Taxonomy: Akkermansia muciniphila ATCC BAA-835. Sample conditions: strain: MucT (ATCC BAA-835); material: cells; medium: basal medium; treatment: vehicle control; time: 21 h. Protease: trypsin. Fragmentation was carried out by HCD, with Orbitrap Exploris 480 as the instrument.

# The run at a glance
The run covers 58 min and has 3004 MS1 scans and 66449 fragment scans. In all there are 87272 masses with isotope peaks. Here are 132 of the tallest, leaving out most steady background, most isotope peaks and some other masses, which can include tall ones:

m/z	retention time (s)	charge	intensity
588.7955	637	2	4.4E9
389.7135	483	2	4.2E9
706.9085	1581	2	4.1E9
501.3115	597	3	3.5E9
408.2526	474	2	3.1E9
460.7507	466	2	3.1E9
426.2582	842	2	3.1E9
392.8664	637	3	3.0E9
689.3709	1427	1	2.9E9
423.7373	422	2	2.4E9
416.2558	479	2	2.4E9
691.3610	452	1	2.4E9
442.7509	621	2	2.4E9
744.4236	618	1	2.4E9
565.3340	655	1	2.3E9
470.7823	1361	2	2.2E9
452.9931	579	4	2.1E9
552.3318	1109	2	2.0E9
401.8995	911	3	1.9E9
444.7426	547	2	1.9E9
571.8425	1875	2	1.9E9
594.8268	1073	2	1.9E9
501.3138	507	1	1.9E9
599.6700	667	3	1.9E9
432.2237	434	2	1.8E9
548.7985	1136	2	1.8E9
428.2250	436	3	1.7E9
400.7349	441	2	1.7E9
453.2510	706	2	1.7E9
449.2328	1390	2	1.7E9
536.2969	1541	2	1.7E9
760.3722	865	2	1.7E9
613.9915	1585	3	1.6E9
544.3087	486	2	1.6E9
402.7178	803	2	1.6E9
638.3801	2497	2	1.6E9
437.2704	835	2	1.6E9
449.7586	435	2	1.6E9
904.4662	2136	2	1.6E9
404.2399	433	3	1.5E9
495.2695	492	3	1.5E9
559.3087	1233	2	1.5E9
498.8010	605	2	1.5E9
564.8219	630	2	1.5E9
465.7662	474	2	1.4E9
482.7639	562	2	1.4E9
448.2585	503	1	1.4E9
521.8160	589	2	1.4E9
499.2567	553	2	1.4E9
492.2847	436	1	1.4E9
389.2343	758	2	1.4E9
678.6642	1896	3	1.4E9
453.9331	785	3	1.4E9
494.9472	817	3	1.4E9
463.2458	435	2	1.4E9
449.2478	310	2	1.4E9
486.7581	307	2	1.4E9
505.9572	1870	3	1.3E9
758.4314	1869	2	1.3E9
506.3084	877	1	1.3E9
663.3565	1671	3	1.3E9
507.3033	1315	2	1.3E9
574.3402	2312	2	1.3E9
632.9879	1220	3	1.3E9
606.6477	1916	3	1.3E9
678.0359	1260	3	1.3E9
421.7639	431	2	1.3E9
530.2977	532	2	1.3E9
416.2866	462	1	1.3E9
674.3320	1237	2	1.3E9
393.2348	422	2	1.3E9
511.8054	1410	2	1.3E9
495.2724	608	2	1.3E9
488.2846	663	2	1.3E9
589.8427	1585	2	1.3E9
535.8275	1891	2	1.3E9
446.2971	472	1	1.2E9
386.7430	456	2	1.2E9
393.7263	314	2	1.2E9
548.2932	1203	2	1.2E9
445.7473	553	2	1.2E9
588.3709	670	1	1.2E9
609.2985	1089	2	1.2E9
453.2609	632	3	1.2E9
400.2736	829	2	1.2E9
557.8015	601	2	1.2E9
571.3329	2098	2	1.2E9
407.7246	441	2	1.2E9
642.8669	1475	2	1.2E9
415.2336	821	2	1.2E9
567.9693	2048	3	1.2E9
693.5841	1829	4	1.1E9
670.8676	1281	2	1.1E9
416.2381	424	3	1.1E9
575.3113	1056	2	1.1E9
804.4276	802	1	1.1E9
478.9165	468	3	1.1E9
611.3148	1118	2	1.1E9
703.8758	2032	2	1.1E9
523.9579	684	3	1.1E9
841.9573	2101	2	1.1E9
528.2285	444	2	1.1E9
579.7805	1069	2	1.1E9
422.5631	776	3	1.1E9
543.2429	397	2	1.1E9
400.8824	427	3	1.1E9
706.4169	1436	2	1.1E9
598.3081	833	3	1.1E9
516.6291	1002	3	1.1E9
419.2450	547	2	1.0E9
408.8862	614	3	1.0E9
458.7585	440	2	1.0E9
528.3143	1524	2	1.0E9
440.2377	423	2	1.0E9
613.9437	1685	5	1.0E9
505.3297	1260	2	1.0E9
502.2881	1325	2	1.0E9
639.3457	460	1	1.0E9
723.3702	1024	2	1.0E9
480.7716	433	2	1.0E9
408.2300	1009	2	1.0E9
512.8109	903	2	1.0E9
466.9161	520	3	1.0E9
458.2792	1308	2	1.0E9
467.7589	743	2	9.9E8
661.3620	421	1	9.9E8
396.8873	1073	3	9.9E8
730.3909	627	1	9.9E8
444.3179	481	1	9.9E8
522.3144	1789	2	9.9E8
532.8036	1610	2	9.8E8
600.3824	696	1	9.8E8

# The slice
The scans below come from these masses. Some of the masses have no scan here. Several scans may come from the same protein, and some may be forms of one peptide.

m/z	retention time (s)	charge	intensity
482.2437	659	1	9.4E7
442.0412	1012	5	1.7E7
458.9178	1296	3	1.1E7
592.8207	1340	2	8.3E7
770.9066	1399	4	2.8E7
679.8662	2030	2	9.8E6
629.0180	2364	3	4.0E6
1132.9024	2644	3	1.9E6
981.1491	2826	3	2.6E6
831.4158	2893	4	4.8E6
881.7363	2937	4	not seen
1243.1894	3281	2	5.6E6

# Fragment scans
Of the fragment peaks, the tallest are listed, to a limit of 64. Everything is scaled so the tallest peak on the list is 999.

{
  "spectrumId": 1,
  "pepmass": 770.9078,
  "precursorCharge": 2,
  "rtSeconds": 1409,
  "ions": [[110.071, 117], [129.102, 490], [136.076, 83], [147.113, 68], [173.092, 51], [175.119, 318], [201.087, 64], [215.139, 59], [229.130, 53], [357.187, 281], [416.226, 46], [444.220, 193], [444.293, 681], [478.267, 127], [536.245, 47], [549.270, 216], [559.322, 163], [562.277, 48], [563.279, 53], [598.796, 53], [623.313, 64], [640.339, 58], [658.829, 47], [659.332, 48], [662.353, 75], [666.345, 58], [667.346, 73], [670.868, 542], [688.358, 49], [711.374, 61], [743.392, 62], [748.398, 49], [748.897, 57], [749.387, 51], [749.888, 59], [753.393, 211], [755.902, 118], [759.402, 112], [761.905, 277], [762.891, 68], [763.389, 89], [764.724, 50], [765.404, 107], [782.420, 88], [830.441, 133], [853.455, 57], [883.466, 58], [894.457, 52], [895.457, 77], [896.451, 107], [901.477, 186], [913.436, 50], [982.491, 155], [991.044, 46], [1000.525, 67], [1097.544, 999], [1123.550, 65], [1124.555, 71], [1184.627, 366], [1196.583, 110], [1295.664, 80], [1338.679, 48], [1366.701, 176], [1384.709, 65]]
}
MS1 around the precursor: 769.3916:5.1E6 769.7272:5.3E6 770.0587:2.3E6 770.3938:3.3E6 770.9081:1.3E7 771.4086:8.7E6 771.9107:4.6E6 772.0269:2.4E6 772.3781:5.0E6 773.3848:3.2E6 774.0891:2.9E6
Sequence: AERSPVAAAEDVVAR, probability 0.99
Source protein: Alpha-N-acetylglucosaminidase (Amuc_1220, B2URG0)
What each peak is:
173.092,a2
175.119,y1
201.087,b2
229.130,y2-NH3
357.187,b3
416.226,a4
444.220,b4
444.293,y4
549.270,b11 2+
559.322,y5
598.796,b12 2+
623.313,b6-NH3
640.339,b6
662.353,y13-NH3 2+
670.868,y13 2+
688.358,y6
711.374,b7
759.402,y7
761.905,parent-H2O 2+
765.404,b8-NH3
782.420,b8
830.441,y8
853.455,b9
883.466,y9-H2O
901.477,y9
982.491,b10
1000.525,y10
1097.544,b11
1184.627,y12
1196.583,b12
1295.664,b13
1366.701,b14

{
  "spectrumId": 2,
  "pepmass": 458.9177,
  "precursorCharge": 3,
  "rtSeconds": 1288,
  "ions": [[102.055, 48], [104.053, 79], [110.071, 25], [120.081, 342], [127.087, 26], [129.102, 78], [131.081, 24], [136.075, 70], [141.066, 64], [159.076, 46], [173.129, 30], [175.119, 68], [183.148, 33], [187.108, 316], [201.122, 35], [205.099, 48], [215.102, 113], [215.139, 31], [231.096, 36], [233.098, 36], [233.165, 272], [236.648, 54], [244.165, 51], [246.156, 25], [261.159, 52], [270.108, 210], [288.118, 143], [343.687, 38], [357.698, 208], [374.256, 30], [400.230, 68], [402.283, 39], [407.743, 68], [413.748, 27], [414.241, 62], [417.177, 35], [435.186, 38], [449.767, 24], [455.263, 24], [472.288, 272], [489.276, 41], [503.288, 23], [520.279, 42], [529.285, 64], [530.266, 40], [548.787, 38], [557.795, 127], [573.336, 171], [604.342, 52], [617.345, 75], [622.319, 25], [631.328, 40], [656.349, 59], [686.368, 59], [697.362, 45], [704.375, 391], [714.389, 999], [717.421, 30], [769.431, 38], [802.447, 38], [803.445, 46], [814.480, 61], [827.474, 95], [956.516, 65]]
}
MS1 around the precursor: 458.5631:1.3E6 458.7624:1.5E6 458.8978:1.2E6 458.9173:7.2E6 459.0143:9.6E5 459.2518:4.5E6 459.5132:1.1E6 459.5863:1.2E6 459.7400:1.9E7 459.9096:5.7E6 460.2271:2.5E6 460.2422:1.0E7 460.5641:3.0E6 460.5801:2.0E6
Sequence: GAVSFSLNPALGNK, probability 0.40
Source protein: a variant or close relative of Alpha-N-acetylglucosaminidase (Amuc_1220, B2URG0), if the peptide is right
What each peak is:
120.081,imm. F
129.102,y1-H2O
131.081,y2 2+
261.159,y2
413.748,y8 2+
414.241,y4-NH3

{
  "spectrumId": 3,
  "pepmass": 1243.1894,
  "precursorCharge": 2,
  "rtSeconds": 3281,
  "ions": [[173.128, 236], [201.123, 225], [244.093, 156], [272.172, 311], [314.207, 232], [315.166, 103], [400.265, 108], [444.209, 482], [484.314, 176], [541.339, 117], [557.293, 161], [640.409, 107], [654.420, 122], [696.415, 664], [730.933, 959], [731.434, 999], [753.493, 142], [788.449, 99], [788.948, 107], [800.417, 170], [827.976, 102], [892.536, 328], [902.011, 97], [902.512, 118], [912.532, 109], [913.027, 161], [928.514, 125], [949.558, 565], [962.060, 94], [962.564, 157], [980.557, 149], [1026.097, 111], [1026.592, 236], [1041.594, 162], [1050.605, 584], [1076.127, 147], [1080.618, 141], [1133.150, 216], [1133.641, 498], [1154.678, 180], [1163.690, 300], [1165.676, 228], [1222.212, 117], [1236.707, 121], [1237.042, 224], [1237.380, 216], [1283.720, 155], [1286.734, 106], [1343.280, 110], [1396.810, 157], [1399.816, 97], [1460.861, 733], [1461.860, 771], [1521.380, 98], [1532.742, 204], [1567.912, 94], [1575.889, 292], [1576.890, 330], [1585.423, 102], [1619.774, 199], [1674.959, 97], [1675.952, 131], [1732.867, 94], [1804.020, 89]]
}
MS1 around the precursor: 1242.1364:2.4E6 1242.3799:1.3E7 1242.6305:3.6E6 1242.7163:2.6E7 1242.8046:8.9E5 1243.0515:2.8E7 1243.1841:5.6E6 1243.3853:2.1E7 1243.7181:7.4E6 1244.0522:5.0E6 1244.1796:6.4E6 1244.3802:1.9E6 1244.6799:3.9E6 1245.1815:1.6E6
Sequence: GAVSFRLNPAMGNKITISGAPGGIR with an M+1 precursor, probability 0.60
Source protein: a variant or close relative of Alpha-N-acetylglucosaminidase (Amuc_1220, B2URG0), if the peptide is right
What each peak is:
315.166,b4
731.434,b7
928.514,y10
1041.594,y11
1283.720,y13

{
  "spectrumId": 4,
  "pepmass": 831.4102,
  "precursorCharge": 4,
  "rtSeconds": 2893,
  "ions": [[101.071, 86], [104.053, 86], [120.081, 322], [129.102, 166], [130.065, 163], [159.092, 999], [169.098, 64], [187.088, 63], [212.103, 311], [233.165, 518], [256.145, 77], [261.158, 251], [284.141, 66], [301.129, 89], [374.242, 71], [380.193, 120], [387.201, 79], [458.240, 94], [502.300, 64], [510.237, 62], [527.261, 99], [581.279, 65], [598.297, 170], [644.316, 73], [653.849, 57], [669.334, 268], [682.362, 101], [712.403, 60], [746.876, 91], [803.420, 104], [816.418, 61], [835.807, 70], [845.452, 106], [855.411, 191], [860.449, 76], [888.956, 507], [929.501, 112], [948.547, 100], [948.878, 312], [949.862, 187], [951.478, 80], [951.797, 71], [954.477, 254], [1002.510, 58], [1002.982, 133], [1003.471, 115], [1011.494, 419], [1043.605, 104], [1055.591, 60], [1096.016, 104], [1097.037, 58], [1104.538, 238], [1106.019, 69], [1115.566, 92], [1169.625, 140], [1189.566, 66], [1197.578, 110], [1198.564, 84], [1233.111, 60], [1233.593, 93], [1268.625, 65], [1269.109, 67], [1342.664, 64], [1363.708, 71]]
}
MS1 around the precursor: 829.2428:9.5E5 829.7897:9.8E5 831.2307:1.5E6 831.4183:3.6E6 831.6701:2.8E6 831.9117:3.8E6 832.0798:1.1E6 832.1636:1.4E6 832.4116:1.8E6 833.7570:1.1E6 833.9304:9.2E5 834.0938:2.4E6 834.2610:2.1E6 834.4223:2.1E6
Sequence: FIPNPAFAAWWNMGNLEGHGGPLSQQQINK, probability 0.99
Source protein: Alpha-N-acetylglucosaminidase (Amuc_1220, B2URG0)
What each peak is:
101.071,imm. Q
104.053,imm. M
120.081,imm. F
129.102,y1-H2O
159.092,imm. W
169.098,int PA
212.103,int PN
233.165,a2
261.158,b2
301.129,int WN
374.242,y3
380.193,int PNPA
458.240,int PAFAA
502.300,y4
527.261,int PNPAF
598.297,int PNPAFA
653.849,y12 2+
682.362,y13 2+
746.876,y14 2+
803.420,y15 2+
845.452,y7
860.449,y16 2+
888.956,y17 2+
929.501,b9
954.477,y18 2+
1002.982,y19-NH3 2+
1011.494,y19 2+
1055.591,y9
1096.016,y20-NH3 2+
1104.538,y20 2+
1106.019,b20 2+
1115.566,b10
1169.625,y11
1197.578,y21 2+
1233.111,y22 2+
1268.625,y23 2+
1363.708,y13

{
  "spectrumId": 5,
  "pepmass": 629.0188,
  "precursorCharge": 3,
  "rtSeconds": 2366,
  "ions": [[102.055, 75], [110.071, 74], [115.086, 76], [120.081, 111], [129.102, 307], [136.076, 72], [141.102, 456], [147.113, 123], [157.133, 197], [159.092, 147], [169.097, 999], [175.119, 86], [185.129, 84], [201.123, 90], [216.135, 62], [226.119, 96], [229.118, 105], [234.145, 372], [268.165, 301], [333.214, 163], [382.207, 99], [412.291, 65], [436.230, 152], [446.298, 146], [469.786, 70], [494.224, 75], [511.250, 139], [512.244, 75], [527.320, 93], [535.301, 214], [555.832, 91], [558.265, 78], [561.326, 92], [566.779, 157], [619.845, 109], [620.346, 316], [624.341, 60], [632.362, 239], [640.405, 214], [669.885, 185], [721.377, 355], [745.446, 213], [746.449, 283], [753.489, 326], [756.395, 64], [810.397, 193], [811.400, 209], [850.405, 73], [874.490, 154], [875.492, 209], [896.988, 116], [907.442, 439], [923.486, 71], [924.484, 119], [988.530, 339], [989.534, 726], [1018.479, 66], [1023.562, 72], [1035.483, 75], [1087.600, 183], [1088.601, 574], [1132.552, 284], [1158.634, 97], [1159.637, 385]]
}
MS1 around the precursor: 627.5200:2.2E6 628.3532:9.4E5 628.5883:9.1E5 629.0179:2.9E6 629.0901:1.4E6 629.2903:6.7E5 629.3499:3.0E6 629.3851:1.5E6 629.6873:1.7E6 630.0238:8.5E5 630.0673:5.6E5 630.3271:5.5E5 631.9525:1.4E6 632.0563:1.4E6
Sequence: IDGLKLIPQGEWVNFR, probability 0.99
Source protein: Alpha-N-acetylglucosaminidase (Amuc_1220, B2URG0)
What each peak is:
102.055,imm. E
120.081,imm. F
159.092,imm. W
175.119,y1
201.123,a2
229.118,b2
412.291,int GLKL
436.230,y3
527.320,b5
535.301,y4
558.265,y9-NH3 2+
566.779,y9 2+
640.405,b6
721.377,y5
753.489,b7
907.442,y7
1018.479,y8-NH3
1132.552,y9

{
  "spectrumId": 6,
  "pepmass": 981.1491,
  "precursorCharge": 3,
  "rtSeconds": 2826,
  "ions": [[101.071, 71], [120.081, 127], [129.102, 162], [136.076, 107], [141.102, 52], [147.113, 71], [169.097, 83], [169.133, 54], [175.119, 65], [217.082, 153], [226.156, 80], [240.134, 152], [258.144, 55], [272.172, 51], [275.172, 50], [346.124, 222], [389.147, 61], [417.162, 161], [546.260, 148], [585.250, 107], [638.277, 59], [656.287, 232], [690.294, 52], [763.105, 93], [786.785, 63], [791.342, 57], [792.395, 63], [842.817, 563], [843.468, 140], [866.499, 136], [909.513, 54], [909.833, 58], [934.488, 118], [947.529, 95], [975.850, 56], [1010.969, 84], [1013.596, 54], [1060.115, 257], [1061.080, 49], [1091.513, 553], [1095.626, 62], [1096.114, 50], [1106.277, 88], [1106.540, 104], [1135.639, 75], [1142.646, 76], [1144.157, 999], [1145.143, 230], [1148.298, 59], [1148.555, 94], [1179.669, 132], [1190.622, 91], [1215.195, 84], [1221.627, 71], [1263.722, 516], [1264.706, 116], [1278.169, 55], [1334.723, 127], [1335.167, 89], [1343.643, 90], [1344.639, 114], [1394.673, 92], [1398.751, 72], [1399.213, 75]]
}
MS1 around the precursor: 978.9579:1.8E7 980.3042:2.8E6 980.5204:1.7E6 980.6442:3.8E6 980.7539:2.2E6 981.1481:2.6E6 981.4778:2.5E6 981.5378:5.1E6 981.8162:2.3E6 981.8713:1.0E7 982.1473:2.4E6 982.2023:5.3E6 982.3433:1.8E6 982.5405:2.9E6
Sequence: MEQLGMTPVLQGYVGFVPSDFQENVR, probability 0.90
Source protein: Alpha-N-acetylglucosaminidase (Amuc_1220, B2URG0)
What each peak is:
101.071,imm. Q
120.081,imm. F
136.076,imm. Y
175.119,y1
389.147,b3
546.260,y9 2+
690.294,b6
791.342,b7
792.395,y6
1091.513,y9
1394.673,y12
Likely interfering peptide: SEEAPAAPAPKPDDVVLLEQIRDILQK/3 at m/z 981.53, with y1 147.113, b2 217.082, y2 275.172, b3 346.124, b4 417.162, b6 585.250, b7 656.287, y9 1142.646

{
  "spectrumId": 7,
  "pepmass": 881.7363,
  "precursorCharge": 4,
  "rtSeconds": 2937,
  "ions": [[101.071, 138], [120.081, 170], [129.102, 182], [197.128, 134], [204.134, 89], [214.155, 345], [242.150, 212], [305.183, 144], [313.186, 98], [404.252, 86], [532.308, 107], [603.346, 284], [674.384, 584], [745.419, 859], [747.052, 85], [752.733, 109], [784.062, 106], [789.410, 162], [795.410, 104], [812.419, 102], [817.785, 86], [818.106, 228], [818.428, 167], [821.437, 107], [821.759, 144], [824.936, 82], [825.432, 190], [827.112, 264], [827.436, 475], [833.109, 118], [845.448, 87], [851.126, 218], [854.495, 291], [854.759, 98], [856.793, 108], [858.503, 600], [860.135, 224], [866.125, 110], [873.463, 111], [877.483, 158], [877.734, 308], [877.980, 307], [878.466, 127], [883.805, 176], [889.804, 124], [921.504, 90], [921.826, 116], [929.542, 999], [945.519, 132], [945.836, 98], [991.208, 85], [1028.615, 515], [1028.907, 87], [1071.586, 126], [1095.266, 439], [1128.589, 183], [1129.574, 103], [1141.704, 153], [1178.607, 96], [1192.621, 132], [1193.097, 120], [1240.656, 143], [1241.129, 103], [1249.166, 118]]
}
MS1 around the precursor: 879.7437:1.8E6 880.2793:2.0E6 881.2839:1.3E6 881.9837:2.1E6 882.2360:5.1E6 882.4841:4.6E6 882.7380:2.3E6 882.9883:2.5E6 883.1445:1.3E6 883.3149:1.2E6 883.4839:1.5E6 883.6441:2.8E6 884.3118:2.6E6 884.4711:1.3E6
Sequence: no confident match

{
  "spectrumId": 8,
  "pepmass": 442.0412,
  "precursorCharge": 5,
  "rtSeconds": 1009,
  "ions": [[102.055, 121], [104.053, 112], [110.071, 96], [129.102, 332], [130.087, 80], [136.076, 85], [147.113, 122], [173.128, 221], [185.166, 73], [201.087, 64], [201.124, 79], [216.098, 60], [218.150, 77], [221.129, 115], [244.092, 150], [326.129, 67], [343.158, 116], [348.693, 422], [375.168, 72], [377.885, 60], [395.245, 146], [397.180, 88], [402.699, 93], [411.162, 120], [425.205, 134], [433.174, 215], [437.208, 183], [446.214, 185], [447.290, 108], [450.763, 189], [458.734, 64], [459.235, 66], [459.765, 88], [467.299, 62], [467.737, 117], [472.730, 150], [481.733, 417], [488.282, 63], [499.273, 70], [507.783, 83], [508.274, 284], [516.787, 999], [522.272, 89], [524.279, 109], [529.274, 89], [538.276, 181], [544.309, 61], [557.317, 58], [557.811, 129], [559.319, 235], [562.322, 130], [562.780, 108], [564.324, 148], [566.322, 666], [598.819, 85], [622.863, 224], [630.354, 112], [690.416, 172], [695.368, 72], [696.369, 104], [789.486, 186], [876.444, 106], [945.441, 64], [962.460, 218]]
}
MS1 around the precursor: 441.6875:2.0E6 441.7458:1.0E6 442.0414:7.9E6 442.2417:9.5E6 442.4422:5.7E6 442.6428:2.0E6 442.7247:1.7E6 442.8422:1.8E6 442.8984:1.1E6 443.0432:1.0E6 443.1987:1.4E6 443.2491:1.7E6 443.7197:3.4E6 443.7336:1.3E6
Sequence: unknown

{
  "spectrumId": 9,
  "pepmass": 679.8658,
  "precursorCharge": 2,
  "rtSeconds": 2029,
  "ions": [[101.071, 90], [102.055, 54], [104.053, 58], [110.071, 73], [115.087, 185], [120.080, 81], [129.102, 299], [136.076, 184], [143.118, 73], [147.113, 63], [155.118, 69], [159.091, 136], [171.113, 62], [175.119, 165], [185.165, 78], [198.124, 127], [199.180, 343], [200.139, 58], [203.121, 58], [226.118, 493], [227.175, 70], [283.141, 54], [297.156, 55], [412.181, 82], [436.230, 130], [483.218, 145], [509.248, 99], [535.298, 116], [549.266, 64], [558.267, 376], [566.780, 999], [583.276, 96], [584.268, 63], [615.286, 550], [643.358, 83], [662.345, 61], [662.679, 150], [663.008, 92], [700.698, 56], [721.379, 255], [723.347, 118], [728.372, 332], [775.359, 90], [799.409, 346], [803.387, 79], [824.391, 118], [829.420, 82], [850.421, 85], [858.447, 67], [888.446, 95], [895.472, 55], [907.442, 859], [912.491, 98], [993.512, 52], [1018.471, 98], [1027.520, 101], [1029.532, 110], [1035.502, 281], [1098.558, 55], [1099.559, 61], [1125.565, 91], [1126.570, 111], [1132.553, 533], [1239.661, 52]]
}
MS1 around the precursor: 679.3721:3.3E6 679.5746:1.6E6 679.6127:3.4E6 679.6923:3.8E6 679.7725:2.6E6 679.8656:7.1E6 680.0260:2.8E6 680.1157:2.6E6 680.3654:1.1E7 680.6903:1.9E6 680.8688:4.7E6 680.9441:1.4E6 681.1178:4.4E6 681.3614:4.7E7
Compared with scan 5, the neutral mass is about 526.32 Da lighter. The peaks in common include that scan's y1, y3, y4, y5, y7, y9 and y9 2+. Shifted by that mass: scan 5's b7 to 227.175 (b2 here).
Sequence: LIPQGEWVNFR, probability 0.99
Source protein: Alpha-N-acetylglucosaminidase (Amuc_1220, B2URG0)
What each peak is:
101.071,imm. Q
102.055,imm. E
120.080,imm. F
159.091,imm. W
175.119,y1
198.124,int PQ-CO
199.180,a2
226.118,int PQ
227.175,b2
283.141,int PQG
412.181,int PQGE
436.230,y3
509.248,y8-H2O 2+
535.298,y4
558.267,y9-NH3 2+
566.780,y9 2+
721.379,y5
850.421,y6
907.442,y7
1018.471,y8-NH3
1035.502,y8
1132.553,y9
Likely interfering peptide: WKNITPQAADIALGYYGR/3 at m/z 679.69, with y5 615.286, b5 643.358, y6 728.372, y7 799.409, y8 912.491, y9 1027.520, y10 1098.558, b10 1125.565

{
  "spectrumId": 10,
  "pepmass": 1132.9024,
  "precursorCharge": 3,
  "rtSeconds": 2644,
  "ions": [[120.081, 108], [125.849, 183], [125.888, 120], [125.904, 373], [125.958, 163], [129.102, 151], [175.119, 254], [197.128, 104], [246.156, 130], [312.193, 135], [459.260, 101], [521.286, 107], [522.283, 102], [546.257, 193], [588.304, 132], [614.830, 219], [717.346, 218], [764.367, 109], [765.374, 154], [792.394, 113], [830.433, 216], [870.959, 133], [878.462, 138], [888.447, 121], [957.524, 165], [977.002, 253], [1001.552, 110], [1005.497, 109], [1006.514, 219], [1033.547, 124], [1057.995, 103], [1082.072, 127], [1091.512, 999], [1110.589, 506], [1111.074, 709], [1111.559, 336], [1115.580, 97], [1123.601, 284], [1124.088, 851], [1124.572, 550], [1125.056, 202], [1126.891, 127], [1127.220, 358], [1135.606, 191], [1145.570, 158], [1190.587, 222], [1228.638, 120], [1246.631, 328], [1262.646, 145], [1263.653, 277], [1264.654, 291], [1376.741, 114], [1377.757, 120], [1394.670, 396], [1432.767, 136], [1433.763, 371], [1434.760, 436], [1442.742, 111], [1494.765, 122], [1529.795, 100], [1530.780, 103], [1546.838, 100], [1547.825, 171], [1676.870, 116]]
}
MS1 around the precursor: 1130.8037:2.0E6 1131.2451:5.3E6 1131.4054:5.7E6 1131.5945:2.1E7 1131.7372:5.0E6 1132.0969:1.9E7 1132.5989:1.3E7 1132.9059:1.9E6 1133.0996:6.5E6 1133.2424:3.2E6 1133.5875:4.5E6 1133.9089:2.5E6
Against scan 6, this peptide measures about 455.26 Da heavier. The peaks in common include that scan's y1, y6, y9, y9 2+ and y12. Moved by the same mass: scan 6's b6 to 1145.570 (b10 here).
Sequence: IVSRMEQLGMTPVLQGYVGFVPSDFQENVR, probability 0.90
Source protein: Alpha-N-acetylglucosaminidase (Amuc_1220, B2URG0)
What each peak is:
120.081,imm. F
175.119,y1
546.257,y9 2+
792.394,y6
870.959,b16 2+
957.524,b8
1091.512,y9
1126.891,parent-H2O 3+
1127.220,parent-NH3 3+
1145.570,b10
1190.587,y10
1228.638,b11-H2O
1246.631,b11
1394.670,y12
1442.742,b13
Likely interfering peptide: TPIFEELGIEKQINEAFQR/2 at m/z 1131.59, with b3 312.193, b4 459.260, y4 521.286, b5 588.304, b6 717.346, y6 764.367, b7 830.433, y10 1262.646

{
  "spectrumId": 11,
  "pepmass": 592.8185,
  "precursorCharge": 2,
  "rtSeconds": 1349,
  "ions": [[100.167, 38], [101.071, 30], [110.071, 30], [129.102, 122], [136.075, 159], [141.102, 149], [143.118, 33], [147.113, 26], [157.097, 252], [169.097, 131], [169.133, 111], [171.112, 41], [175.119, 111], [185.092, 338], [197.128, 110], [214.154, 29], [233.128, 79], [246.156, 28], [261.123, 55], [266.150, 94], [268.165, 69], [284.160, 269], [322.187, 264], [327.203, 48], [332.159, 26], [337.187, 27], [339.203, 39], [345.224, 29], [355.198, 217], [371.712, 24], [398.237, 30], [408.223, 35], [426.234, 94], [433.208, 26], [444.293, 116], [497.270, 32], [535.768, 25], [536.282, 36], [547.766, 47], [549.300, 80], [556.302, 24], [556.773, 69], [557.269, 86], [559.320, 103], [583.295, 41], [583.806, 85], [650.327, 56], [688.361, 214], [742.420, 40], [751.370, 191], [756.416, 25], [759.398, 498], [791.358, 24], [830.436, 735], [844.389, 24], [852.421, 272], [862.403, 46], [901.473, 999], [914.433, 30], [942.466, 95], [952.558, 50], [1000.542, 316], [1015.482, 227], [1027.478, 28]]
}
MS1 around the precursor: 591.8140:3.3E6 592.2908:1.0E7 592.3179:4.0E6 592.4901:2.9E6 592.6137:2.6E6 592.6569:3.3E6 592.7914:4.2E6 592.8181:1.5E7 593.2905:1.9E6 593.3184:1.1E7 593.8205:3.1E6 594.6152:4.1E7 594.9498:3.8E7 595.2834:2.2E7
Against scan 1, this peptide measures about 356.18 Da lighter. The peaks in common include scan 1's y1, y4, y5, y6, y7, y8, y9 and y10. Moved by the same mass: scan 1's b6 to 284.160 (b3 here), b7 to 355.198 (b4 here), b8 to 426.234 (b5 here), b9 to 497.270 (b6 here).
Sequence: SPVAAAEDVVAR, probability 0.99
Source protein: Alpha-N-acetylglucosaminidase (Amuc_1220, B2URG0)
What each peak is:
143.118,int VA-CO
157.097,a2
169.133,int PV-CO
171.112,int VA
175.119,y1
185.092,b2
197.128,int PV
246.156,y2
266.150,b3-H2O
268.165,int PVA
284.160,b3
327.203,a4
337.187,b4-H2O
339.203,int PVAA
345.224,y3
355.198,b4
398.237,a5
408.223,b5-H2O
426.234,b5
444.293,y4
497.270,b6
549.300,y11 2+
559.320,y5
583.806,parent-H2O 2+
688.361,y6
759.398,y7
830.436,y8
901.473,y9
1000.542,y10
Likely interfering peptide: APYTTNVDFR/2 at m/z 592.29, with b2 169.097, y2 322.187, b3 332.159, b4 433.208, y4 536.282, y5 650.327, y6 751.370, y7 852.421, y8 1015.482

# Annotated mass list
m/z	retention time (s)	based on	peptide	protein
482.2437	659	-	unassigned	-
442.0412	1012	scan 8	unassigned	-
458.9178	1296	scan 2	GAVSFSLNPALGNK (only a guess)	a variant or close relative of Alpha-N-acetylglucosaminidase (B2URG0), if the peptide is right
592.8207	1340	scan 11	SPVAAAEDVVAR	Alpha-N-acetylglucosaminidase (B2URG0)
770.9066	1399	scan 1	AERSPVAAAEDVVAR	Alpha-N-acetylglucosaminidase (B2URG0)
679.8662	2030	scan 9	LIPQGEWVNFR	Alpha-N-acetylglucosaminidase (B2URG0)
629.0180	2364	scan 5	IDGLKLIPQGEWVNFR	Alpha-N-acetylglucosaminidase (B2URG0)
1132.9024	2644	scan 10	IVSRMEQLGMTPVLQGYVGFVPSDFQENVR	Alpha-N-acetylglucosaminidase (B2URG0)
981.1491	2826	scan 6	MEQLGMTPVLQGYVGFVPSDFQENVR	Alpha-N-acetylglucosaminidase (B2URG0)
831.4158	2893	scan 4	FIPNPAFAAWWNMGNLEGHGGPLSQQQINK	Alpha-N-acetylglucosaminidase (B2URG0)
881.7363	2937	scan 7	unassigned	-
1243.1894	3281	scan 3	GAVSFRLNPAMGNKITISGAPGGIR with an M+1 precursor (uncertain)	a variant or close relative of Alpha-N-acetylglucosaminidase (B2URG0), if the peptide is right

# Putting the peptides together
- Scans 1, 4, 5, 6, 9, 10 and 11: 7 peptides of Alpha-N-acetylglucosaminidase (Amuc_1220, B2URG0). These scans cover residues 25-39, 186-215 and 223-268 of its 852 residues. Scans 2 and 3 may belong here too.